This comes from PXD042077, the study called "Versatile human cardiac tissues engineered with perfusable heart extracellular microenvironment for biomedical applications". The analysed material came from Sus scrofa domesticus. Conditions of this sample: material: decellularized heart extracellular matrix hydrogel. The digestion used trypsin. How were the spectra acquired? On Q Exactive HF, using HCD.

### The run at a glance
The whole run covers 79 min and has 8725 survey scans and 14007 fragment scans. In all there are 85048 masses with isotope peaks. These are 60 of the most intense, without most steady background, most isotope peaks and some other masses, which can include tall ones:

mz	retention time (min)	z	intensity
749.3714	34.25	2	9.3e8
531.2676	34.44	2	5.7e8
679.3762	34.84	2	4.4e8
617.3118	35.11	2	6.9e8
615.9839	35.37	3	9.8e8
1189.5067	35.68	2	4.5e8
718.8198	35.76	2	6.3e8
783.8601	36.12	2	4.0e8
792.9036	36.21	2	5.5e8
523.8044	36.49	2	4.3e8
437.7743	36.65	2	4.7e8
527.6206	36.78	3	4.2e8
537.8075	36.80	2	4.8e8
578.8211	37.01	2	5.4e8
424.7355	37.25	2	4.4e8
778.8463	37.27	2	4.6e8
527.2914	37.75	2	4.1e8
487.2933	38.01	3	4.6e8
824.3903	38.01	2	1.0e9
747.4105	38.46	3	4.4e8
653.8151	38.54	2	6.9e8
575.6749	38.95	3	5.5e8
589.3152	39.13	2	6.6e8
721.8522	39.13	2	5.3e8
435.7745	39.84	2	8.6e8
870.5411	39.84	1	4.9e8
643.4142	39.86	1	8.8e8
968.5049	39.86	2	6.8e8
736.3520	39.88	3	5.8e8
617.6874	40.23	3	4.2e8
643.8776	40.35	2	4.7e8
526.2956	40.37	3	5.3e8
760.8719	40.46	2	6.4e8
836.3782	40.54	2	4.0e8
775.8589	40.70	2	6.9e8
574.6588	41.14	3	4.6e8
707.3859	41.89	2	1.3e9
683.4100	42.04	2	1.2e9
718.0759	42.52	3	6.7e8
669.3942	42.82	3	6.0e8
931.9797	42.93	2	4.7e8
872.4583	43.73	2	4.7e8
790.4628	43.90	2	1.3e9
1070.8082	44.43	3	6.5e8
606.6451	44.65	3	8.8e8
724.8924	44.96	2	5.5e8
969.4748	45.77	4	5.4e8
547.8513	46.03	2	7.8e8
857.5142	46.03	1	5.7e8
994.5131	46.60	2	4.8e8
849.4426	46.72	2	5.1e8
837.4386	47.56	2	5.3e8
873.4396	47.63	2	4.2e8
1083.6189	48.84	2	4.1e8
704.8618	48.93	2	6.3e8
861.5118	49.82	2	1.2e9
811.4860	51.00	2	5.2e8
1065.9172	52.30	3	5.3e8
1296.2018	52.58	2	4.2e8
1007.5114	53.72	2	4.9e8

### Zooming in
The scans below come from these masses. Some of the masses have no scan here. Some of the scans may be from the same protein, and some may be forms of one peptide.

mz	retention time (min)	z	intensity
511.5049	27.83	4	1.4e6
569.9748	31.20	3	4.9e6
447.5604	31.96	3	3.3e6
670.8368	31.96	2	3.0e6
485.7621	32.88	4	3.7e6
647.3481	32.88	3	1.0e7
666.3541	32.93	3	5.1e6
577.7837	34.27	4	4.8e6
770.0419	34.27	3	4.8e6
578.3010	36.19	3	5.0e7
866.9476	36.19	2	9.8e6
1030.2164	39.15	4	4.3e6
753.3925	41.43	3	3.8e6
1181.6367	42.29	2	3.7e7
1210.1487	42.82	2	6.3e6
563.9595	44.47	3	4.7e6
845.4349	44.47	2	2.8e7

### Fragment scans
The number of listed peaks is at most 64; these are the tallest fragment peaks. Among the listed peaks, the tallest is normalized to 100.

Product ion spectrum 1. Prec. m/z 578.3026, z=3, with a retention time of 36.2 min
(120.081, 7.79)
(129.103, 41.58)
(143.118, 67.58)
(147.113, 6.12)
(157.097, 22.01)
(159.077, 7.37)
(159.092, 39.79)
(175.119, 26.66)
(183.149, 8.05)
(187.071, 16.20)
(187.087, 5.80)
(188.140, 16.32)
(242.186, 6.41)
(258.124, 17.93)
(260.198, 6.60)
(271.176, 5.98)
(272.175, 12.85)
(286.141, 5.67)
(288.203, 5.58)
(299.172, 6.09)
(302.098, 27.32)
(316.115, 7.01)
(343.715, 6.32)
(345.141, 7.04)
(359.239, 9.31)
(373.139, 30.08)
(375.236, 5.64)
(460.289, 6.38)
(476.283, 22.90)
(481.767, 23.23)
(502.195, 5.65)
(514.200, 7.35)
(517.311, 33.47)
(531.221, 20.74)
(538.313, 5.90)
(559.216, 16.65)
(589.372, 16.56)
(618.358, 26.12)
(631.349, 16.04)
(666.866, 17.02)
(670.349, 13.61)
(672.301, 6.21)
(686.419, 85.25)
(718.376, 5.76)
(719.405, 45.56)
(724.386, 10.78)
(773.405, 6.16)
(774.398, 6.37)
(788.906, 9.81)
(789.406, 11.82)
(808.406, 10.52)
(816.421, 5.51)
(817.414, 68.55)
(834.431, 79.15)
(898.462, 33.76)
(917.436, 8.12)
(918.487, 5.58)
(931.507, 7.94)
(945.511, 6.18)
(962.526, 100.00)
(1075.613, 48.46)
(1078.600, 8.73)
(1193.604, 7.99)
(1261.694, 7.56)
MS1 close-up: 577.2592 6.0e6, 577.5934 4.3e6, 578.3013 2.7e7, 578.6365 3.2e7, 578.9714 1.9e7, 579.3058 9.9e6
What it could be:
#1 VGEDAWIKDTTGTALR - 99%
Protein: Titin (A0A8D0P1X1)
Peak identities:
(120.081, 7.79) "n/a"
(129.103, 41.58) "a2"
(143.118, 67.58) "n/a"
(147.113, 6.12) "n/a"
(157.097, 22.01) "b2"
(159.077, 7.37) "int TG"
(159.092, 39.79) "immonium W"
(175.119, 26.66) "y1"
(183.149, 8.05) "n/a"
(187.071, 16.20) "int GE"
(187.087, 5.80) "n/a"
(188.140, 16.32) "n/a"
(242.186, 6.41) "int IK"
(258.124, 17.93) "int AW"
(260.198, 6.60) "n/a"
(271.176, 5.98) "y2-NH3"
(272.175, 12.85) "n/a"
(286.141, 5.67) "b3"
(288.203, 5.58) "y2"
(299.172, 6.09) "n/a"
(302.098, 27.32) "int GED"
(316.115, 7.01) "int EDA"
(343.715, 6.32) "n/a"
(345.141, 7.04) "n/a"
(359.239, 9.31) "y3"
(373.139, 30.08) "int GEDA"
(375.236, 5.64) "n/a"
(460.289, 6.38) "y4"
(476.283, 22.90) "n/a"
(481.767, 23.23) "y9 2+"
(502.195, 5.65) "int EDAW"
(514.200, 7.35) "n/a"
(517.311, 33.47) "y5"
(531.221, 20.74) "n/a"
(538.313, 5.90) "y10 2+"
(559.216, 16.65) "n/a"
(589.372, 16.56) "n/a"
(618.358, 26.12) "y6"
(631.349, 16.04) "y11 2+"
(666.866, 17.02) "y12 2+"
(670.349, 13.61) "n/a"
(672.301, 6.21) "n/a"
(686.419, 85.25) "n/a"
(718.376, 5.76) "n/a"
(719.405, 45.56) "y7"
(724.386, 10.78) "y13 2+"
(773.405, 6.16) "n/a"
(774.398, 6.37) "n/a"
(788.906, 9.81) "y14 2+"
(789.406, 11.82) "y14 2+ isotope"
(808.406, 10.52) "y15-H2O 2+"
(816.421, 5.51) "y8-H2O"
(817.414, 68.55) "y15 2+"
(834.431, 79.15) "y8"
(898.462, 33.76) "n/a"
(917.436, 8.12) "n/a"
(918.487, 5.58) "n/a"
(931.507, 7.94) "n/a"
(945.511, 6.18) "n/a"
(962.526, 100.00) "y9"
(1075.613, 48.46) "y10"
(1078.600, 8.73) "n/a"
(1193.604, 7.99) "n/a"
(1261.694, 7.56) "y11"

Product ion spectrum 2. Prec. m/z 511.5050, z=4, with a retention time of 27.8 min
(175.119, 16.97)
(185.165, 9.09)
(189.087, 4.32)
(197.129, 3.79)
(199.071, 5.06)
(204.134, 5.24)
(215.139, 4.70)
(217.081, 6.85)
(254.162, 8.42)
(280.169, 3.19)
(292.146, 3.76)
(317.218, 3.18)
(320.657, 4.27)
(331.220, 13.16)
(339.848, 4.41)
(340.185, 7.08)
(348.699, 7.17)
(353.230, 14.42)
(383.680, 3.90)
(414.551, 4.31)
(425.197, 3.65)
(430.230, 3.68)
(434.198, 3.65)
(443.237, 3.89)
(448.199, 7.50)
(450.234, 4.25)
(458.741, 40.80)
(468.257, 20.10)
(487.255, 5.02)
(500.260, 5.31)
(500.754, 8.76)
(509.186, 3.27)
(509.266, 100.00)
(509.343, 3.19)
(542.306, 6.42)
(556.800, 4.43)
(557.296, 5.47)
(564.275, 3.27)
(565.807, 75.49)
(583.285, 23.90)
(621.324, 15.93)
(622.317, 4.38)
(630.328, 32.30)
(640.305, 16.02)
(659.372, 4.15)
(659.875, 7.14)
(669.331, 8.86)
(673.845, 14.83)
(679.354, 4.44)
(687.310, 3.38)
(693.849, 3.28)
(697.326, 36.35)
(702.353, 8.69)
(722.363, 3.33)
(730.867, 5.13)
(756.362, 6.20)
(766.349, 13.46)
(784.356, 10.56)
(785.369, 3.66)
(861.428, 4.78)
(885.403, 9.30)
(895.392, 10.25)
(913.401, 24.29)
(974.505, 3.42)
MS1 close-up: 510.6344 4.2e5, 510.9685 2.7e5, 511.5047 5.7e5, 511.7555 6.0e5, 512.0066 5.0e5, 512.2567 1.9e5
What it could be:
#1 RPVDDGGSEITGYHVERR - 99%
Protein: Titin (A0A8D0P1X1)
Peak identities:
(175.119, 16.97) "y1"
(185.165, 9.09) "n/a"
(189.087, 4.32) "int SE-CO"
(197.129, 3.79) "int PV"
(199.071, 5.06) "int SE-H2O"
(204.134, 5.24) "n/a"
(215.139, 4.70) "int IT"
(217.081, 6.85) "int SE"
(254.162, 8.42) "b2"
(280.169, 3.19) "y4 2+"
(292.146, 3.76) "b5 2+"
(317.218, 3.18) "n/a"
(320.657, 4.27) "b6 2+"
(331.220, 13.16) "y2"
(339.848, 4.41) "y8 3+"
(340.185, 7.08) "y5-NH3 2+"
(348.699, 7.17) "y5 2+"
(353.230, 14.42) "b3"
(383.680, 3.90) "b8-H2O 2+"
(414.551, 4.31) "n/a"
(425.197, 3.65) "n/a"
(430.230, 3.68) "y6 2+"
(434.198, 3.65) "n/a"
(443.237, 3.89) "y3-NH3"
(448.199, 7.50) "b9-H2O 2+"
(450.234, 4.25) "n/a"
(458.741, 40.80) "y7 2+"
(468.257, 20.10) "b4"
(487.255, 5.02) "n/a"
(500.260, 5.31) "y8-H2O 2+"
(500.754, 8.76) "y8-NH3 2+"
(509.186, 3.27) "n/a"
(509.266, 100.00) "y8 2+"
(509.343, 3.19) "n/a"
(542.306, 6.42) "y4-NH3"
(556.800, 4.43) "y9-H2O 2+"
(557.296, 5.47) "y9-NH3 2+"
(564.275, 3.27) "b11 2+"
(565.807, 75.49) "y9 2+"
(583.285, 23.90) "b5"
(621.324, 15.93) "y10-H2O 2+"
(622.317, 4.38) "n/a"
(630.328, 32.30) "y10 2+"
(640.305, 16.02) "b6"
(659.372, 4.15) "n/a"
(659.875, 7.14) "n/a"
(669.331, 8.86) "a7"
(673.845, 14.83) "y11 2+"
(679.354, 4.44) "n/a"
(687.310, 3.38) "n/a"
(693.849, 3.28) "y12-NH3 2+"
(697.326, 36.35) "b7"
(702.353, 8.69) "y12 2+"
(722.363, 3.33) "n/a"
(730.867, 5.13) "y13 2+"
(756.362, 6.20) "a8"
(766.349, 13.46) "b8-H2O"
(784.356, 10.56) "b8"
(785.369, 3.66) "n/a"
(861.428, 4.78) "n/a"
(885.403, 9.30) "a9"
(895.392, 10.25) "b9-H2O"
(913.401, 24.29) "b9"
(974.505, 3.42) "n/a"

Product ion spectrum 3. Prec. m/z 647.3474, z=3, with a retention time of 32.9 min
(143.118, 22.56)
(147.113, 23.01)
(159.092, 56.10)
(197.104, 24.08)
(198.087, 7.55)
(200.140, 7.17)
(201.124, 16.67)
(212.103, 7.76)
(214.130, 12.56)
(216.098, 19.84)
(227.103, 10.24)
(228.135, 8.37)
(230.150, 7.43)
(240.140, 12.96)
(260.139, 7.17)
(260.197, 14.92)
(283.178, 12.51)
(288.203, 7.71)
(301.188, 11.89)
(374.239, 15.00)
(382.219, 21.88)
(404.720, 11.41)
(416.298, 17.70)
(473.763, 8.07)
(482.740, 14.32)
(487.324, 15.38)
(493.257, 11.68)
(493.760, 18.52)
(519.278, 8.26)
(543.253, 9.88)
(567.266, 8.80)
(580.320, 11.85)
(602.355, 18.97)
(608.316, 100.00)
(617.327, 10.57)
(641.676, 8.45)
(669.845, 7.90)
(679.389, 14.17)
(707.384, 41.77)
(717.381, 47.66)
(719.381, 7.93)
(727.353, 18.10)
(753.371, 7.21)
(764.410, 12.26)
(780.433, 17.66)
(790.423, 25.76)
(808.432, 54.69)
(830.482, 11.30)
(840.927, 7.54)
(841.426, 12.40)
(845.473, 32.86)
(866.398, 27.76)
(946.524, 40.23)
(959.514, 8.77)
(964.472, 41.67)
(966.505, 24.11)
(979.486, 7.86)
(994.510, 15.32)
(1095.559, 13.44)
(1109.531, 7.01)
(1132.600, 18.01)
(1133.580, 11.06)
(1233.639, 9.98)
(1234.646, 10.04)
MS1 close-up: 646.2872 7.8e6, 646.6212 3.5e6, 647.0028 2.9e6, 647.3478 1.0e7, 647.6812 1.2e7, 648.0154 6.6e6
What it could be:
#1 GRPAPEVTWTKDDINLK - 99%
Protein: Titin (A0A8D0P1X1)
Peak identities:
(143.118, 22.56) "n/a"
(147.113, 23.01) "y1"
(159.092, 56.10) "immonium W"
(197.104, 24.08) "b2-NH3"
(198.087, 7.55) "n/a"
(200.140, 7.17) "int IN-CO"
(201.124, 16.67) "int VT"
(212.103, 7.76) "n/a"
(214.130, 12.56) "b2"
(216.098, 19.84) "n/a"
(227.103, 10.24) "int PE"
(228.135, 8.37) "int IN"
(230.150, 7.43) "int TK"
(240.140, 12.96) "b5 2+"
(260.139, 7.17) "n/a"
(260.197, 14.92) "y2"
(283.178, 12.51) "n/a"
(288.203, 7.71) "n/a"
(301.188, 11.89) "n/a"
(374.239, 15.00) "y3"
(382.219, 21.88) "b4"
(404.720, 11.41) "b8 2+"
(416.298, 17.70) "n/a"
(473.763, 8.07) "y8 2+"
(482.740, 14.32) "n/a"
(487.324, 15.38) "y4"
(493.257, 11.68) "n/a"
(493.760, 18.52) "n/a"
(519.278, 8.26) "n/a"
(543.253, 9.88) "n/a"
(567.266, 8.80) "n/a"
(580.320, 11.85) "a6"
(602.355, 18.97) "y5"
(608.316, 100.00) "b6"
(617.327, 10.57) "y10 2+"
(641.676, 8.45) "p-NH3 3+"
(669.845, 7.90) "b12 2+"
(679.389, 14.17) "a7"
(707.384, 41.77) "b7"
(717.381, 47.66) "y6"
(719.381, 7.93) "n/a"
(727.353, 18.10) "b13 2+"
(753.371, 7.21) "n/a"
(764.410, 12.26) "n/a"
(780.433, 17.66) "a8"
(790.423, 25.76) "b8-H2O"
(808.432, 54.69) "b8"
(830.482, 11.30) "n/a"
(840.927, 7.54) "b15 2+"
(841.426, 12.40) "b15 2+ isotope"
(845.473, 32.86) "y7"
(866.398, 27.76) "n/a"
(946.524, 40.23) "y8"
(959.514, 8.77) "n/a"
(964.472, 41.67) "n/a"
(966.505, 24.11) "n/a"
(979.486, 7.86) "n/a"
(994.510, 15.32) "b9"
(1095.559, 13.44) "b10"
(1109.531, 7.01) "n/a"
(1132.600, 18.01) "y9"
(1133.580, 11.06) "n/a"
(1233.639, 9.98) "y10"
(1234.646, 10.04) "y10 isotope"

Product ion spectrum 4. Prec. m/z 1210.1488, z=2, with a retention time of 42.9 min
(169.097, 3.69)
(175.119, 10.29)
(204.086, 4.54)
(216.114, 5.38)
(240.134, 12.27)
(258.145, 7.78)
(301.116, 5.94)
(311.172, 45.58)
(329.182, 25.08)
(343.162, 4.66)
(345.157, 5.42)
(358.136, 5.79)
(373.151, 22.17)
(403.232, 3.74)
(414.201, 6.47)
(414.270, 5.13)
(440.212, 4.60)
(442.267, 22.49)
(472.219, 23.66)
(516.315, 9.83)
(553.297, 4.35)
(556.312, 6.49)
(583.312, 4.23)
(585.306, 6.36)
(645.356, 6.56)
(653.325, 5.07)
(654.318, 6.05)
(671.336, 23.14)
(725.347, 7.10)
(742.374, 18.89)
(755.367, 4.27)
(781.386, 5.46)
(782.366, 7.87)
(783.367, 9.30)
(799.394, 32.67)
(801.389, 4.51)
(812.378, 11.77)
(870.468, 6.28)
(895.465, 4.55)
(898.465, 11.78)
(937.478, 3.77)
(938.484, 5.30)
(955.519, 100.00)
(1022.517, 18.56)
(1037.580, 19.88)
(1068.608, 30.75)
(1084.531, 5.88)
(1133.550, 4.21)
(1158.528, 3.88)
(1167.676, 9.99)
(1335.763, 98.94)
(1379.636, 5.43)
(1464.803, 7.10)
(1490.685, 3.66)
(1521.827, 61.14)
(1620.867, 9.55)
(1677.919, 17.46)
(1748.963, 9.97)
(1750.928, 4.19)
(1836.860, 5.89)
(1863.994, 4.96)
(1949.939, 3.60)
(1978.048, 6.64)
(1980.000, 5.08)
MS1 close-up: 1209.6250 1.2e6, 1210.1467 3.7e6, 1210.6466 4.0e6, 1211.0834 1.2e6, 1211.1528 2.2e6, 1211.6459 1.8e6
What it could be:
#1 (cam)-ISAINDAGVGEPAVIPNVEIVER - 60%
Protein: Titin (A0A8D0P1X1), if the peptide is right
Peak identities:
(169.097, 3.69) "int PA"
(175.119, 10.29) "y1"
(204.086, 4.54) "n/a"
(216.114, 5.38) "n/a"
(240.134, 12.27) "b2-H2O"
(258.145, 7.78) "b2"
(301.116, 5.94) "int NDA"
(311.172, 45.58) "b3-H2O"
(329.182, 25.08) "b3"
(343.162, 4.66) "int IND"
(345.157, 5.42) "n/a"
(358.136, 5.79) "int NDAG"
(373.151, 22.17) "n/a"
(403.232, 3.74) "y3"
(414.201, 6.47) "int AIND"
(414.270, 5.13) "a4"
(440.212, 4.60) "int PNVE"
(442.267, 22.49) "b4"
(472.219, 23.66) "n/a"
(516.315, 9.83) "y4"
(553.297, 4.35) "int PNVEI"
(556.312, 6.49) "b5"
(583.312, 4.23) "n/a"
(585.306, 6.36) "n/a"
(645.356, 6.56) "y5"
(653.325, 5.07) "b6-H2O"
(654.318, 6.05) "b6-NH3"
(671.336, 23.14) "b6"
(725.347, 7.10) "b7-NH3"
(742.374, 18.89) "b7"
(755.367, 4.27) "n/a"
(781.386, 5.46) "b8-H2O"
(782.366, 7.87) "b8-NH3"
(783.367, 9.30) "n/a"
(799.394, 32.67) "b8"
(801.389, 4.51) "n/a"
(812.378, 11.77) "n/a"
(870.468, 6.28) "a9"
(895.465, 4.55) "n/a"
(898.465, 11.78) "b9"
(937.478, 3.77) "b10-H2O"
(938.484, 5.30) "y8-NH3"
(955.519, 100.00) "y8"
(1022.517, 18.56) "n/a"
(1037.580, 19.88) "n/a"
(1068.608, 30.75) "y9"
(1084.531, 5.88) "b11"
(1133.550, 4.21) "n/a"
(1158.528, 3.88) "n/a"
(1167.676, 9.99) "y10"
(1335.763, 98.94) "y12"
(1379.636, 5.43) "n/a"
(1464.803, 7.10) "y13"
(1490.685, 3.66) "n/a"
(1521.827, 61.14) "y14"
(1620.867, 9.55) "n/a"
(1677.919, 17.46) "y16"
(1748.963, 9.97) "y17"
(1750.928, 4.19) "n/a"
(1836.860, 5.89) "n/a"
(1863.994, 4.96) "y18"
(1949.939, 3.60) "n/a"
(1978.048, 6.64) "y19"
(1980.000, 5.08) "n/a"

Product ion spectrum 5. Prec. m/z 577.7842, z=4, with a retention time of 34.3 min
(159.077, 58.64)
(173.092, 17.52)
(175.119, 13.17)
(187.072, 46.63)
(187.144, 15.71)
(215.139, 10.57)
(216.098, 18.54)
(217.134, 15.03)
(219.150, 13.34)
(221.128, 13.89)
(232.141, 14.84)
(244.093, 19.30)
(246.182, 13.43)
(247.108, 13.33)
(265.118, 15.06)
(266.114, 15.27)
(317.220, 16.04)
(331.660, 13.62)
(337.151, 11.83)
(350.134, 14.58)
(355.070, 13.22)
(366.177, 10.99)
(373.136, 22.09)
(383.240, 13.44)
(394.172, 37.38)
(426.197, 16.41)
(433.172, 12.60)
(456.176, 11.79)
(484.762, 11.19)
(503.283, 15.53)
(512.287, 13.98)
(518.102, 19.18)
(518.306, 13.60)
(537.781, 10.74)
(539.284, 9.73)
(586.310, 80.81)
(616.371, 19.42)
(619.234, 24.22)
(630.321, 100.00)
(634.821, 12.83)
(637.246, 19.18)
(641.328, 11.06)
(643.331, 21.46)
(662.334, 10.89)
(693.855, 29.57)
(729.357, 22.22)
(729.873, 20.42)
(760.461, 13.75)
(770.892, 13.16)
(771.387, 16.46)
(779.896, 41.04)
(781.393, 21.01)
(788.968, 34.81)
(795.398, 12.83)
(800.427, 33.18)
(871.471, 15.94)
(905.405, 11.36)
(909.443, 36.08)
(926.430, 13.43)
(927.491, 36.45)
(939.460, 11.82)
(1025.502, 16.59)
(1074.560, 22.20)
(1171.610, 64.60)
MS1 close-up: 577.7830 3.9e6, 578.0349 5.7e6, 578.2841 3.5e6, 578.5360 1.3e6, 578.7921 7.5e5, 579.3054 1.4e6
What it could be:
#1 DAGEYTITATNPFGTKEEHVK - 99%
Protein: Titin (A0A8D0P1X1)
Peak identities:
(159.077, 58.64) "a2"
(173.092, 17.52) "int TA"
(175.119, 13.17) "n/a"
(187.072, 46.63) "b2"
(187.144, 15.71) "int TI-CO"
(215.139, 10.57) "int TI"
(216.098, 18.54) "a3"
(217.134, 15.03) "n/a"
(219.150, 13.34) "n/a"
(221.128, 13.89) "n/a"
(232.141, 14.84) "n/a"
(244.093, 19.30) "b3"
(246.182, 13.43) "y2"
(247.108, 13.33) "int YT-H2O"
(265.118, 15.06) "int YT"
(266.114, 15.27) "n/a"
(317.220, 16.04) "n/a"
(331.660, 13.62) "n/a"
(337.151, 11.83) "n/a"
(350.134, 14.58) "int GEY"
(355.070, 13.22) "n/a"
(366.177, 10.99) "int EHV"
(373.136, 22.09) "b4"
(383.240, 13.44) "y3"
(394.172, 37.38) "n/a"
(426.197, 16.41) "n/a"
(433.172, 12.60) "n/a"
(456.176, 11.79) "n/a"
(484.762, 11.19) "n/a"
(503.283, 15.53) "n/a"
(512.287, 13.98) "y4"
(518.102, 19.18) "n/a"
(518.306, 13.60) "n/a"
(537.781, 10.74) "y9 2+"
(539.284, 9.73) "n/a"
(586.310, 80.81) "y10 2+"
(616.371, 19.42) "n/a"
(619.234, 24.22) "b6-H2O"
(630.321, 100.00) "n/a"
(634.821, 12.83) "y11-NH3 2+"
(637.246, 19.18) "b6"
(641.328, 11.06) "y5"
(643.331, 21.46) "y11 2+"
(662.334, 10.89) "n/a"
(693.855, 29.57) "y12 2+"
(729.357, 22.22) "n/a"
(729.873, 20.42) "n/a"
(760.461, 13.75) "n/a"
(770.892, 13.16) "y14-H2O 2+"
(771.387, 16.46) "y14-NH3 2+"
(779.896, 41.04) "y14 2+"
(781.393, 21.01) "n/a"
(788.968, 34.81) "n/a"
(795.398, 12.83) "n/a"
(800.427, 33.18) "n/a"
(871.471, 15.94) "n/a"
(905.405, 11.36) "n/a"
(909.443, 36.08) "n/a"
(926.430, 13.43) "n/a"
(927.491, 36.45) "y8"
(939.460, 11.82) "n/a"
(1025.502, 16.59) "n/a"
(1074.560, 22.20) "y9"
(1171.610, 64.60) "y10"

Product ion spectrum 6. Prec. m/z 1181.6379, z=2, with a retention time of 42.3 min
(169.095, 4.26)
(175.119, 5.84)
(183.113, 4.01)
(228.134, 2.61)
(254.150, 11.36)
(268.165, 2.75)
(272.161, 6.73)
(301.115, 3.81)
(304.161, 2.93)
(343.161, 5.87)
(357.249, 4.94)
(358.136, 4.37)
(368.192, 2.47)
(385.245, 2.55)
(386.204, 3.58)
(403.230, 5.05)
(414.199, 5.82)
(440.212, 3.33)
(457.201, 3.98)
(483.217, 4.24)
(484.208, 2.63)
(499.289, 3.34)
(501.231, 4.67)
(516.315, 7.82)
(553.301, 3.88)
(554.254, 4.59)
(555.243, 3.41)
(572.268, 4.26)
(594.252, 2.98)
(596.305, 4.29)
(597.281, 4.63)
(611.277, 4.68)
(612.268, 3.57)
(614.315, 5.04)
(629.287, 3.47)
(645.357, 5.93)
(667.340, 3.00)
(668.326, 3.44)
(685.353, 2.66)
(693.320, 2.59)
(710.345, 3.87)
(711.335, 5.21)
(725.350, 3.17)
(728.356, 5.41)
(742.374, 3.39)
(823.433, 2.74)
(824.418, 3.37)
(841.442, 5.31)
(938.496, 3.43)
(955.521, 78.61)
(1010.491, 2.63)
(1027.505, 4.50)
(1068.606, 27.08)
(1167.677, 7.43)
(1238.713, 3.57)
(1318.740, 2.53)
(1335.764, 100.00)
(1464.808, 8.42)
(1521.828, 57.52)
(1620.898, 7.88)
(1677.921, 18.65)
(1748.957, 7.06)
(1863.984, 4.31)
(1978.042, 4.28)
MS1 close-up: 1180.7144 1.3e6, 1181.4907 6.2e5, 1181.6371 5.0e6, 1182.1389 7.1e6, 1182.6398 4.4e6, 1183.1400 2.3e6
What it could be:
#1 ISAINDAGVGEPAVIPNVEIVER - 99%
Protein: Titin (A0A8D0P1X1)
Peak identities:
(169.095, 4.26) "n/a"
(175.119, 5.84) "y1"
(183.113, 4.01) "b2-H2O"
(228.134, 2.61) "int IN"
(254.150, 11.36) "b3-H2O"
(268.165, 2.75) "int PAV"
(272.161, 6.73) "b3"
(301.115, 3.81) "int NDA"
(304.161, 2.93) "y2"
(343.161, 5.87) "int IND"
(357.249, 4.94) "a4"
(358.136, 4.37) "int NDAG"
(368.192, 2.47) "n/a"
(385.245, 2.55) "b4"
(386.204, 3.58) "y3-NH3"
(403.230, 5.05) "y3"
(414.199, 5.82) "int AIND"
(440.212, 3.33) "int PNVE"
(457.201, 3.98) "n/a"
(483.217, 4.24) "n/a"
(484.208, 2.63) "n/a"
(499.289, 3.34) "b5"
(501.231, 4.67) "n/a"
(516.315, 7.82) "y4"
(553.301, 3.88) "int PNVEI"
(554.254, 4.59) "n/a"
(555.243, 3.41) "n/a"
(572.268, 4.26) "n/a"
(594.252, 2.98) "n/a"
(596.305, 4.29) "b6-H2O"
(597.281, 4.63) "n/a"
(611.277, 4.68) "n/a"
(612.268, 3.57) "n/a"
(614.315, 5.04) "b6"
(629.287, 3.47) "n/a"
(645.357, 5.93) "y5"
(667.340, 3.00) "b7-H2O"
(668.326, 3.44) "b7-NH3"
(685.353, 2.66) "b7"
(693.320, 2.59) "n/a"
(710.345, 3.87) "n/a"
(711.335, 5.21) "n/a"
(725.350, 3.17) "b8-NH3"
(728.356, 5.41) "n/a"
(742.374, 3.39) "b8"
(823.433, 2.74) "b9-H2O"
(824.418, 3.37) "b9-NH3"
(841.442, 5.31) "b9"
(938.496, 3.43) "y8-NH3"
(955.521, 78.61) "y8"
(1010.491, 2.63) "n/a"
(1027.505, 4.50) "b11"
(1068.606, 27.08) "y9"
(1167.677, 7.43) "y10"
(1238.713, 3.57) "y11"
(1318.740, 2.53) "y12-NH3"
(1335.764, 100.00) "y12"
(1464.808, 8.42) "y13"
(1521.828, 57.52) "y14"
(1620.898, 7.88) "y15"
(1677.921, 18.65) "y16"
(1748.957, 7.06) "y17"
(1863.984, 4.31) "y18"
(1978.042, 4.28) "y19"

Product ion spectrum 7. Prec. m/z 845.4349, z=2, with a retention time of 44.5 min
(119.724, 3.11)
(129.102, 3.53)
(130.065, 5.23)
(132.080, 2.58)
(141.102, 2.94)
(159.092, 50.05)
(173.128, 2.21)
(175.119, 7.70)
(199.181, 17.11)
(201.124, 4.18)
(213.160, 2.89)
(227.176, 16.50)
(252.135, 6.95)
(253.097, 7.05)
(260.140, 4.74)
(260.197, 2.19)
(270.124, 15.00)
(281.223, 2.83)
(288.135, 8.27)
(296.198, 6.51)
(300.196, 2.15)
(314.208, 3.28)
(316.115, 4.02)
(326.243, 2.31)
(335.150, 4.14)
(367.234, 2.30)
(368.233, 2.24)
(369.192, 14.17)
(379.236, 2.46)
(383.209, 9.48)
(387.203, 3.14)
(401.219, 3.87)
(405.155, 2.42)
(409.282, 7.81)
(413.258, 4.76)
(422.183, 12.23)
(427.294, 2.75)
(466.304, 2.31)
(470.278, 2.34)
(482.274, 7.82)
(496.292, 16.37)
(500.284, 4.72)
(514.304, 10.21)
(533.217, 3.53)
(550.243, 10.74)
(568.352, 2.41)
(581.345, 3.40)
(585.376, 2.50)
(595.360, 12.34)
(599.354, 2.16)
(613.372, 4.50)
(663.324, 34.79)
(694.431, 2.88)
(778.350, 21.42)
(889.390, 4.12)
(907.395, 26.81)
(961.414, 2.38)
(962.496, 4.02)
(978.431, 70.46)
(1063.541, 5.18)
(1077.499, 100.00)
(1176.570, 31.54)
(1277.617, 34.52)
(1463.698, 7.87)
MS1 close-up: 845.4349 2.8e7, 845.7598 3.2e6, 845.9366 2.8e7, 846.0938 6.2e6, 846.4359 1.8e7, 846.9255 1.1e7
What it could be:
#1 LLWTVVAEDIQSC(cam)R - 99%
Protein: Titin (A0A8D0P1X1)
Peak identities:
(119.724, 3.11) "n/a"
(129.102, 3.53) "n/a"
(130.065, 5.23) "n/a"
(132.080, 2.58) "n/a"
(141.102, 2.94) "n/a"
(159.092, 50.05) "immonium W"
(173.128, 2.21) "int TV-CO"
(175.119, 7.70) "y1"
(199.181, 17.11) "a2"
(201.124, 4.18) "int TV"
(213.160, 2.89) "n/a"
(227.176, 16.50) "b2"
(252.135, 6.95) "n/a"
(253.097, 7.05) "n/a"
(260.140, 4.74) "int WT-CO"
(260.197, 2.19) "n/a"
(270.124, 15.00) "int WT-H2O"
(281.223, 2.83) "n/a"
(288.135, 8.27) "int WT"
(296.198, 6.51) "n/a"
(300.196, 2.15) "n/a"
(314.208, 3.28) "n/a"
(316.115, 4.02) "int AED"
(326.243, 2.31) "n/a"
(335.150, 4.14) "y2"
(367.234, 2.30) "n/a"
(368.233, 2.24) "n/a"
(369.192, 14.17) "int WTV-H2O"
(379.236, 2.46) "n/a"
(383.209, 9.48) "int LWT-H2O"
(387.203, 3.14) "int WTV"
(401.219, 3.87) "int LWT"
(405.155, 2.42) "y3-NH3"
(409.282, 7.81) "n/a"
(413.258, 4.76) "b3"
(422.183, 12.23) "y3"
(427.294, 2.75) "n/a"
(466.304, 2.31) "n/a"
(470.278, 2.34) "n/a"
(482.274, 7.82) "n/a"
(496.292, 16.37) "b4-H2O"
(500.284, 4.72) "int LWTV"
(514.304, 10.21) "b4"
(533.217, 3.53) "y4-NH3"
(550.243, 10.74) "y4"
(568.352, 2.41) "n/a"
(581.345, 3.40) "n/a"
(585.376, 2.50) "a5"
(595.360, 12.34) "b5-H2O"
(599.354, 2.16) "n/a"
(613.372, 4.50) "b5"
(663.324, 34.79) "y5"
(694.431, 2.88) "b6-H2O"
(778.350, 21.42) "y6"
(889.390, 4.12) "y7-H2O"
(907.395, 26.81) "y7"
(961.414, 2.38) "y8-NH3"
(962.496, 4.02) "n/a"
(978.431, 70.46) "y8"
(1063.541, 5.18) "n/a"
(1077.499, 100.00) "y9"
(1176.570, 31.54) "y10"
(1277.617, 34.52) "y11"
(1463.698, 7.87) "y12"

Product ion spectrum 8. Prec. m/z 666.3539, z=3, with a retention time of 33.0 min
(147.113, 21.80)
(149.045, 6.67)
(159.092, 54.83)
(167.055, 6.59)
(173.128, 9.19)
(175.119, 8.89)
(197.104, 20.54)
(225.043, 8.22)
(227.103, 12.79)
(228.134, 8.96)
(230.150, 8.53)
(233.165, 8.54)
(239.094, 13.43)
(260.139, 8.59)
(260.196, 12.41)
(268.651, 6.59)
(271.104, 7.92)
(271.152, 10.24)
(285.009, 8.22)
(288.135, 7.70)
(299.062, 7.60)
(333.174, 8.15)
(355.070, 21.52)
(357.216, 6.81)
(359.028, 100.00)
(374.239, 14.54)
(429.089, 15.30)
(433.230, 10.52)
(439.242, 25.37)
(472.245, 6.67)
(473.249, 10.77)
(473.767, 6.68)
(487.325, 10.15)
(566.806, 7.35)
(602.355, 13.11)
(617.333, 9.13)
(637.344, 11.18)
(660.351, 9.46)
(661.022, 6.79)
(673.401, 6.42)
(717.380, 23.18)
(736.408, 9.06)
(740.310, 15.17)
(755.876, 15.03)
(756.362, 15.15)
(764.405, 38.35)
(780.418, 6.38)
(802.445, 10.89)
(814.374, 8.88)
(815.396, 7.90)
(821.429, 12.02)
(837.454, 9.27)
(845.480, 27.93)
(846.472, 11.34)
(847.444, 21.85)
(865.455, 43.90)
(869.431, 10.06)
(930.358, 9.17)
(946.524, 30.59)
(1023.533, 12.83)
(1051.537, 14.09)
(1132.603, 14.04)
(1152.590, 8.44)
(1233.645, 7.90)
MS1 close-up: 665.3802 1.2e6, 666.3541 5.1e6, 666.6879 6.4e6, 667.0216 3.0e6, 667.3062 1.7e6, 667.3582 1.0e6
Relative to scan 3, this peptide measures about 57.02 Da heavier. Shared peaks include that scan's y5, y6, y7, y8, y8 2+, y9, y10 and y10 2+. Shifted by that mass, divided by the ion's charge: that scan's b2 to 271.15, b4 to 439.24, b5 2+ to 268.65, b7 to 764.41, b8 to 865.46.
What it could be:
#1 (cam)-GRPAPEVTWTKDDINLK - 65%
Protein: Titin (A0A8D0P1X1), if the peptide is right
Peak identities:
(147.113, 21.80) "y1"
(149.045, 6.67) "n/a"
(159.092, 54.83) "immonium W"
(167.055, 6.59) "n/a"
(173.128, 9.19) "n/a"
(175.119, 8.89) "n/a"
(197.104, 20.54) "n/a"
(225.043, 8.22) "n/a"
(227.103, 12.79) "int PE"
(228.134, 8.96) "int IN"
(230.150, 8.53) "int TK"
(233.165, 8.54) "n/a"
(239.094, 13.43) "n/a"
(260.139, 8.59) "b5-NH3 2+"
(260.196, 12.41) "y2"
(268.651, 6.59) "b5 2+"
(271.104, 7.92) "n/a"
(271.152, 10.24) "b2"
(285.009, 8.22) "n/a"
(288.135, 7.70) "int TW"
(299.062, 7.60) "n/a"
(333.174, 8.15) "b6 2+"
(355.070, 21.52) "n/a"
(357.216, 6.81) "y3-NH3"
(359.028, 100.00) "n/a"
(374.239, 14.54) "y3"
(429.089, 15.30) "n/a"
(433.230, 10.52) "b8 2+"
(439.242, 25.37) "b4"
(472.245, 6.67) "int KDDI"
(473.249, 10.77) "n/a"
(473.767, 6.68) "y8 2+"
(487.325, 10.15) "y4"
(566.806, 7.35) "y9 2+"
(602.355, 13.11) "y5"
(617.333, 9.13) "y10 2+"
(637.344, 11.18) "n/a"
(660.351, 9.46) "p-H2O 3+"
(661.022, 6.79) "n/a"
(673.401, 6.42) "n/a"
(717.380, 23.18) "y6"
(736.408, 9.06) "a7"
(740.310, 15.17) "n/a"
(755.876, 15.03) "b13 2+"
(756.362, 15.15) "n/a"
(764.405, 38.35) "b7"
(780.418, 6.38) "n/a"
(802.445, 10.89) "n/a"
(814.374, 8.88) "n/a"
(815.396, 7.90) "n/a"
(821.429, 12.02) "n/a"
(837.454, 9.27) "n/a"
(845.480, 27.93) "y7"
(846.472, 11.34) "n/a"
(847.444, 21.85) "b8-H2O"
(865.455, 43.90) "b8"
(869.431, 10.06) "b15 2+"
(930.358, 9.17) "n/a"
(946.524, 30.59) "y8"
(1023.533, 12.83) "a9"
(1051.537, 14.09) "b9"
(1132.603, 14.04) "y9"
(1152.590, 8.44) "b10"
(1233.645, 7.90) "y10"

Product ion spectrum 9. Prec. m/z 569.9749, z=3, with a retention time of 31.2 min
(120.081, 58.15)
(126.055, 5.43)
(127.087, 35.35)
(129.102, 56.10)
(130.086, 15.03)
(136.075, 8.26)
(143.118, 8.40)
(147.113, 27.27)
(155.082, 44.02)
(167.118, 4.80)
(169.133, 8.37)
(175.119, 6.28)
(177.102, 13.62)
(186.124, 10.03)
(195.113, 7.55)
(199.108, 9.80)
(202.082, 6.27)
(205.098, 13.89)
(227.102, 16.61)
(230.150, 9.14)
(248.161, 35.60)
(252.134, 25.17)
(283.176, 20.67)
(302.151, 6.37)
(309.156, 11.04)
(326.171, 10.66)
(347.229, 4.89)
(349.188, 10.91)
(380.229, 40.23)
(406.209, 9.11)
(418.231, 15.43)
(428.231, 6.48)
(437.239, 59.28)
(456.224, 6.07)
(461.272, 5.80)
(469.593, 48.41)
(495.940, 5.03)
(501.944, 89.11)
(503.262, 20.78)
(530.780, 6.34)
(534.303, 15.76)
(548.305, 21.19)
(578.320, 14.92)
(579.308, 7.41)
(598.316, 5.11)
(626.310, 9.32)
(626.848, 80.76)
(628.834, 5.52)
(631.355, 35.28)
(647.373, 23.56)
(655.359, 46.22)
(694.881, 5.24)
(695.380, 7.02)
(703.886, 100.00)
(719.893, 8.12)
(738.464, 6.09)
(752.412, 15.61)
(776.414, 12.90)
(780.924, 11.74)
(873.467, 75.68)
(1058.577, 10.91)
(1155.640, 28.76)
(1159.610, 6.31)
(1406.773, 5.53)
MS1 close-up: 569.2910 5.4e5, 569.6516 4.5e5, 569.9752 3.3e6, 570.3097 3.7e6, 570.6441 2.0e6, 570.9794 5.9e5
What it could be:
#1 FGPPGPPGKPEVSNVTK - 99%
Protein: Titin (A0A8D0P1X1)
Peak identities:
(120.081, 58.15) "immonium F"
(126.055, 5.43) "n/a"
(127.087, 35.35) "int GP-CO"
(129.102, 56.10) "y1-H2O"
(130.086, 15.03) "y1-NH3"
(136.075, 8.26) "n/a"
(143.118, 8.40) "n/a"
(147.113, 27.27) "y1"
(155.082, 44.02) "int GP"
(167.118, 4.80) "int PP-CO"
(169.133, 8.37) "n/a"
(175.119, 6.28) "n/a"
(177.102, 13.62) "a2"
(186.124, 10.03) "int GK"
(195.113, 7.55) "int PP"
(199.108, 9.80) "int PE-CO"
(202.082, 6.27) "int SN"
(205.098, 13.89) "b2"
(227.102, 16.61) "int PE"
(230.150, 9.14) "y2-H2O"
(248.161, 35.60) "y2"
(252.134, 25.17) "int GPP"
(283.176, 20.67) "int PGK"
(302.151, 6.37) "b3"
(309.156, 11.04) "int GPPG"
(326.171, 10.66) "int PEV"
(347.229, 4.89) "y3"
(349.188, 10.91) "int PPGP"
(380.229, 40.23) "int PPGK"
(406.209, 9.11) "int PGPPG"
(418.231, 15.43) "b9 2+"
(428.231, 6.48) "y8-H2O 2+"
(437.239, 59.28) "y8 2+"
(456.224, 6.07) "b5"
(461.272, 5.80) "y4"
(469.593, 48.41) "y14 3+"
(495.940, 5.03) "n/a"
(501.944, 89.11) "y15 3+"
(503.262, 20.78) "int PPGPPG"
(530.780, 6.34) "n/a"
(534.303, 15.76) "int PGPPGK"
(548.305, 21.19) "y5"
(578.320, 14.92) "y11 2+"
(579.308, 7.41) "n/a"
(598.316, 5.11) "n/a"
(626.310, 9.32) "int PEVSNV"
(626.848, 80.76) "y12 2+"
(628.834, 5.52) "n/a"
(631.355, 35.28) "n/a"
(647.373, 23.56) "y6"
(655.359, 46.22) "y13 2+"
(694.881, 5.24) "y14-H2O 2+"
(695.380, 7.02) "y14-H2O 2+ isotope"
(703.886, 100.00) "y14 2+"
(719.893, 8.12) "n/a"
(738.464, 6.09) "n/a"
(752.412, 15.61) "y15 2+"
(776.414, 12.90) "y7"
(780.924, 11.74) "y16 2+"
(873.467, 75.68) "y8"
(1058.577, 10.91) "y10"
(1155.640, 28.76) "y11"
(1159.610, 6.31) "n/a"
(1406.773, 5.53) "y14"

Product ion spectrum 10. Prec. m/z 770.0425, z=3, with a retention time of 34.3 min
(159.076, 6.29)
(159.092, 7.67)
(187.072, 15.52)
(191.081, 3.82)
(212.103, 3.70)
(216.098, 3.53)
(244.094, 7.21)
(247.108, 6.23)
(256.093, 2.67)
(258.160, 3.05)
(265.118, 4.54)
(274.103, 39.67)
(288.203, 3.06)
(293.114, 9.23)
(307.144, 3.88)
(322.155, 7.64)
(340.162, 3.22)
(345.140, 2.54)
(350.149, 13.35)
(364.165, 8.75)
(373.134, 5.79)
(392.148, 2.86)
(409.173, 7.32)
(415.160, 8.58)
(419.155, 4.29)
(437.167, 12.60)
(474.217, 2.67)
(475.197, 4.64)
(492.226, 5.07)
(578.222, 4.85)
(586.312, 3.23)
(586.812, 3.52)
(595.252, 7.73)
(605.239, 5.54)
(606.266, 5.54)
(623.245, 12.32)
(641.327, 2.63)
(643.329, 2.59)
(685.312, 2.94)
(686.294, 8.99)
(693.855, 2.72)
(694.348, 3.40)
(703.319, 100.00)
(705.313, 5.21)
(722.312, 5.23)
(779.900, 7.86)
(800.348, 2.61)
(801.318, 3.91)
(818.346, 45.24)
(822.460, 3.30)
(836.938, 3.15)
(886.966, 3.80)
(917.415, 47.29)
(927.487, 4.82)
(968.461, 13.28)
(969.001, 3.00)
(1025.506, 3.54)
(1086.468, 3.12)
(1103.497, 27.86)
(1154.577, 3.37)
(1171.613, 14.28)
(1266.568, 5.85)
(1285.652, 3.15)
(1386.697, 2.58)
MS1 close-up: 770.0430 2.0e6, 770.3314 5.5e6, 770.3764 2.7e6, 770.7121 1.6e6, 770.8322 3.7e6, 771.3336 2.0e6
Same neutral mass as scan 5, at another charge and at about the same time. The peaks in common include scan 5's b4, y5, y8, y10, y10 2+, y11 2+, y12 2+ and y14 2+.
What it could be:
#1 DAGEYTITATNPFGTKEEHVK - 99%
Protein: Titin (A0A8D0P1X1)
Peak identities:
(159.076, 6.29) "a2"
(159.092, 7.67) "n/a"
(187.072, 15.52) "b2"
(191.081, 3.82) "n/a"
(212.103, 3.70) "n/a"
(216.098, 3.53) "a3"
(244.094, 7.21) "b3"
(247.108, 6.23) "n/a"
(256.093, 2.67) "n/a"
(258.160, 3.05) "n/a"
(265.118, 4.54) "n/a"
(274.103, 39.67) "n/a"
(288.203, 3.06) "n/a"
(293.114, 9.23) "n/a"
(307.144, 3.88) "n/a"
(322.155, 7.64) "n/a"
(340.162, 3.22) "n/a"
(345.140, 2.54) "a4"
(350.149, 13.35) "n/a"
(364.165, 8.75) "n/a"
(373.134, 5.79) "b4"
(392.148, 2.86) "n/a"
(409.173, 7.32) "n/a"
(415.160, 8.58) "n/a"
(419.155, 4.29) "n/a"
(437.167, 12.60) "n/a"
(474.217, 2.67) "n/a"
(475.197, 4.64) "n/a"
(492.226, 5.07) "n/a"
(578.222, 4.85) "n/a"
(586.312, 3.23) "y10 2+"
(586.812, 3.52) "y10 2+ isotope"
(595.252, 7.73) "n/a"
(605.239, 5.54) "n/a"
(606.266, 5.54) "n/a"
(623.245, 12.32) "n/a"
(641.327, 2.63) "y5"
(643.329, 2.59) "y11 2+"
(685.312, 2.94) "n/a"
(686.294, 8.99) "n/a"
(693.855, 2.72) "y12 2+"
(694.348, 3.40) "n/a"
(703.319, 100.00) "n/a"
(705.313, 5.21) "n/a"
(722.312, 5.23) "n/a"
(779.900, 7.86) "y14 2+"
(800.348, 2.61) "n/a"
(801.318, 3.91) "n/a"
(818.346, 45.24) "n/a"
(822.460, 3.30) "n/a"
(836.938, 3.15) "n/a"
(886.966, 3.80) "y16 2+"
(917.415, 47.29) "n/a"
(927.487, 4.82) "y8"
(968.461, 13.28) "n/a"
(969.001, 3.00) "n/a"
(1025.506, 3.54) "n/a"
(1086.468, 3.12) "n/a"
(1103.497, 27.86) "n/a"
(1154.577, 3.37) "y10-NH3"
(1171.613, 14.28) "y10"
(1266.568, 5.85) "n/a"
(1285.652, 3.15) "y11"
(1386.697, 2.58) "y12"

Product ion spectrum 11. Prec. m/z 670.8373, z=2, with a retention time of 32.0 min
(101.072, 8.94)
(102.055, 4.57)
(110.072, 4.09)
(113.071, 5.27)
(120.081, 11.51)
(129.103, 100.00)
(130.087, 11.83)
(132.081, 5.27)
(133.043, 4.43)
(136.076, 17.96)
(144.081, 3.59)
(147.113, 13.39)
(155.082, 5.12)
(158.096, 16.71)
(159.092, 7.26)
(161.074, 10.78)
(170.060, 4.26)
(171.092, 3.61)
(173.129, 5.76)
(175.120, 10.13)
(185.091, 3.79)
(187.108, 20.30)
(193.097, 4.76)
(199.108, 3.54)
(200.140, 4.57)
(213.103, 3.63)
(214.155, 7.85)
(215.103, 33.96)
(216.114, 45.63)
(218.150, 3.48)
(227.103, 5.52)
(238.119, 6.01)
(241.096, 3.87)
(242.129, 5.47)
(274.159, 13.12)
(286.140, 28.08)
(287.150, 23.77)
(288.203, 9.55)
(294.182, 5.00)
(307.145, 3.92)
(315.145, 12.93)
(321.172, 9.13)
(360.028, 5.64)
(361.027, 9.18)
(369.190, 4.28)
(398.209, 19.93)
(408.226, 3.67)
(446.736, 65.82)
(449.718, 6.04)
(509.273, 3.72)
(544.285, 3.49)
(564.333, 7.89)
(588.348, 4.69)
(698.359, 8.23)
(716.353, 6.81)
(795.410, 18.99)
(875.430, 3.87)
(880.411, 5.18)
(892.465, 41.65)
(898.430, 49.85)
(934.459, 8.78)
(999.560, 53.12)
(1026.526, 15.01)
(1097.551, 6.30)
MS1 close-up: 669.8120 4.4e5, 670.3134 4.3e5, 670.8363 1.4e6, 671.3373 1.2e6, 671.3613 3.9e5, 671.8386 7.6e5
What it could be:
#1 DVAYPPGPPSNAR - 99%
Protein: Titin (A0A8D0P1X1)
Peak identities:
(101.072, 8.94) "n/a"
(102.055, 4.57) "n/a"
(110.072, 4.09) "n/a"
(113.071, 5.27) "n/a"
(120.081, 11.51) "n/a"
(129.103, 100.00) "n/a"
(130.087, 11.83) "n/a"
(132.081, 5.27) "n/a"
(133.043, 4.43) "n/a"
(136.076, 17.96) "immonium Y"
(144.081, 3.59) "n/a"
(147.113, 13.39) "n/a"
(155.082, 5.12) "n/a"
(158.096, 16.71) "n/a"
(159.092, 7.26) "n/a"
(161.074, 10.78) "n/a"
(170.060, 4.26) "n/a"
(171.092, 3.61) "n/a"
(173.129, 5.76) "n/a"
(175.120, 10.13) "y1"
(185.091, 3.79) "n/a"
(187.108, 20.30) "a2"
(193.097, 4.76) "n/a"
(199.108, 3.54) "n/a"
(200.140, 4.57) "n/a"
(213.103, 3.63) "n/a"
(214.155, 7.85) "n/a"
(215.103, 33.96) "b2"
(216.114, 45.63) "n/a"
(218.150, 3.48) "n/a"
(227.103, 5.52) "n/a"
(238.119, 6.01) "n/a"
(241.096, 3.87) "n/a"
(242.129, 5.47) "n/a"
(274.159, 13.12) "n/a"
(286.140, 28.08) "b3"
(287.150, 23.77) "n/a"
(288.203, 9.55) "n/a"
(294.182, 5.00) "n/a"
(307.145, 3.92) "n/a"
(315.145, 12.93) "n/a"
(321.172, 9.13) "y6 2+"
(360.028, 5.64) "n/a"
(361.027, 9.18) "n/a"
(369.190, 4.28) "n/a"
(398.209, 19.93) "y8 2+"
(408.226, 3.67) "n/a"
(446.736, 65.82) "y9 2+"
(449.718, 6.04) "n/a"
(509.273, 3.72) "n/a"
(544.285, 3.49) "y5"
(564.333, 7.89) "n/a"
(588.348, 4.69) "n/a"
(698.359, 8.23) "y7"
(716.353, 6.81) "n/a"
(795.410, 18.99) "y8"
(875.430, 3.87) "y9-NH3"
(880.411, 5.18) "n/a"
(892.465, 41.65) "y9"
(898.430, 49.85) "n/a"
(934.459, 8.78) "n/a"
(999.560, 53.12) "n/a"
(1026.526, 15.01) "n/a"
(1097.551, 6.30) "n/a"

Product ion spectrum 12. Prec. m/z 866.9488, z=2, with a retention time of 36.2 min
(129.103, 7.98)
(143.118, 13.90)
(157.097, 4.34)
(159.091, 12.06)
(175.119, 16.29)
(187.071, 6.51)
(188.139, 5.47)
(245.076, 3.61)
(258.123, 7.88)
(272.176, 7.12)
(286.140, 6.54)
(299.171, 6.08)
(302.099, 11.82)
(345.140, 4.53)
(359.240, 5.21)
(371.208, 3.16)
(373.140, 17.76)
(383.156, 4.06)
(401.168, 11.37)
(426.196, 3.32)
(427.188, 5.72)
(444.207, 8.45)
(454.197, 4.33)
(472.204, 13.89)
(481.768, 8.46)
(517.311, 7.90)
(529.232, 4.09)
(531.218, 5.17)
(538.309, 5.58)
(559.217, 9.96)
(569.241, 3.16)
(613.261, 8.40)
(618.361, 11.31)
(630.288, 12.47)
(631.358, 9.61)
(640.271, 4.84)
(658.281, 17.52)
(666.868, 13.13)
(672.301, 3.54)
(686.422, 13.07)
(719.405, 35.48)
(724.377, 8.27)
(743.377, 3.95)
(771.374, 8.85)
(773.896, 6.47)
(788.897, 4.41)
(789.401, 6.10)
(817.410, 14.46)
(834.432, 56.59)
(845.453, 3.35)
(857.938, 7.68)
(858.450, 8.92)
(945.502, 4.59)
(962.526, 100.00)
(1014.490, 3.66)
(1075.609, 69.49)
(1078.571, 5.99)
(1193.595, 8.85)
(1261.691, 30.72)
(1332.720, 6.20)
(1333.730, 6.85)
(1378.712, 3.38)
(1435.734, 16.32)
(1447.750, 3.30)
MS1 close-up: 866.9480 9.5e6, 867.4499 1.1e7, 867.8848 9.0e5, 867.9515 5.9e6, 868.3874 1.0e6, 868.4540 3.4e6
Same neutral mass as scan 1, in a different charge state and at about the same time. Shared peaks include that scan's y10, y10 2+, y11, y11 2+, y12 2+, y13 2+, y14 2+ and y15 2+.
What it could be:
#1 VGEDAWIKDTTGTALR - 99%
Protein: Titin (A0A8D0P1X1)
Peak identities:
(129.103, 7.98) "a2"
(143.118, 13.90) "n/a"
(157.097, 4.34) "b2"
(159.091, 12.06) "immonium W"
(175.119, 16.29) "y1"
(187.071, 6.51) "int GE"
(188.139, 5.47) "n/a"
(245.076, 3.61) "int ED"
(258.123, 7.88) "int AW"
(272.176, 7.12) "n/a"
(286.140, 6.54) "b3"
(299.171, 6.08) "n/a"
(302.099, 11.82) "int GED"
(345.140, 4.53) "n/a"
(359.240, 5.21) "y3"
(371.208, 3.16) "int AWI"
(373.140, 17.76) "n/a"
(383.156, 4.06) "b4-H2O"
(401.168, 11.37) "b4"
(426.196, 3.32) "n/a"
(427.188, 5.72) "n/a"
(444.207, 8.45) "a5"
(454.197, 4.33) "b5-H2O"
(472.204, 13.89) "b5"
(481.768, 8.46) "y9 2+"
(517.311, 7.90) "y5"
(529.232, 4.09) "n/a"
(531.218, 5.17) "n/a"
(538.309, 5.58) "y10 2+"
(559.217, 9.96) "n/a"
(569.241, 3.16) "n/a"
(613.261, 8.40) "n/a"
(618.361, 11.31) "y6"
(630.288, 12.47) "a6"
(631.358, 9.61) "y11 2+"
(640.271, 4.84) "b6-H2O"
(658.281, 17.52) "b6"
(666.868, 13.13) "y12 2+"
(672.301, 3.54) "n/a"
(686.422, 13.07) "n/a"
(719.405, 35.48) "y7"
(724.377, 8.27) "y13 2+"
(743.377, 3.95) "a7"
(771.374, 8.85) "b7"
(773.896, 6.47) "n/a"
(788.897, 4.41) "y14 2+"
(789.401, 6.10) "y14 2+ isotope"
(817.410, 14.46) "y15 2+"
(834.432, 56.59) "y8"
(845.453, 3.35) "n/a"
(857.938, 7.68) "p-H2O 2+"
(858.450, 8.92) "n/a"
(945.502, 4.59) "y9-NH3"
(962.526, 100.00) "y9"
(1014.490, 3.66) "b9"
(1075.609, 69.49) "y10"
(1078.571, 5.99) "n/a"
(1193.595, 8.85) "n/a"
(1261.691, 30.72) "y11"
(1332.720, 6.20) "y12"
(1333.730, 6.85) "y12 isotope"
(1378.712, 3.38) "n/a"
(1435.734, 16.32) "n/a"
(1447.750, 3.30) "y13"

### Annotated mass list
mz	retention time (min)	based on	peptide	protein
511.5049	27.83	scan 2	RPVDDGGSEITGYHVERR	Titin (A0A8D0P1X1)
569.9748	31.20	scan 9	FGPPGPPGKPEVSNVTK	Titin (A0A8D0P1X1)
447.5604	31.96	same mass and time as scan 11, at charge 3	DVAYPPGPPSNAR	Titin (A0A8D0P1X1)
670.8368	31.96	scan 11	DVAYPPGPPSNAR	Titin (A0A8D0P1X1)
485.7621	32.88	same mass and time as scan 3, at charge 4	GRPAPEVTWTKDDINLK	Titin (A0A8D0P1X1)
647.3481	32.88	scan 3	GRPAPEVTWTKDDINLK	Titin (A0A8D0P1X1)
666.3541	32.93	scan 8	(cam)-GRPAPEVTWTKDDINLK (uncertain)	Titin (A0A8D0P1X1), if the peptide is right
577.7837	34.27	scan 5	DAGEYTITATNPFGTKEEHVK	Titin (A0A8D0P1X1)
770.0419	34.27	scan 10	DAGEYTITATNPFGTKEEHVK	Titin (A0A8D0P1X1)
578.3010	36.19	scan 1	VGEDAWIKDTTGTALR	Titin (A0A8D0P1X1)
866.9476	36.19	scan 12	VGEDAWIKDTTGTALR	Titin (A0A8D0P1X1)
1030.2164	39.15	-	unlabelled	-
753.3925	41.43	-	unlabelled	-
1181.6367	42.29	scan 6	ISAINDAGVGEPAVIPNVEIVER	Titin (A0A8D0P1X1)
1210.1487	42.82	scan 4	(cam)-ISAINDAGVGEPAVIPNVEIVER (uncertain)	Titin (A0A8D0P1X1), if the peptide is right
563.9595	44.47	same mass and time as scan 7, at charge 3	LLWTVVAEDIQSC(cam)R	Titin (A0A8D0P1X1)
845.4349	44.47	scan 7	LLWTVVAEDIQSC(cam)R	Titin (A0A8D0P1X1)

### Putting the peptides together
- Scans 1, 2, 3, 5, 6, 7, 9, 10, 11 and 12: 8 peptides of Titin (A0A8D0P1X1). These scans cover residues 14054-14074, 14125-14138, 14177-14193, 14202-14219, 14276-14288, 14322-14337, 14356-14378 and 14410-14426 of its 27034 residues. Scans 4 and 8 may belong here too.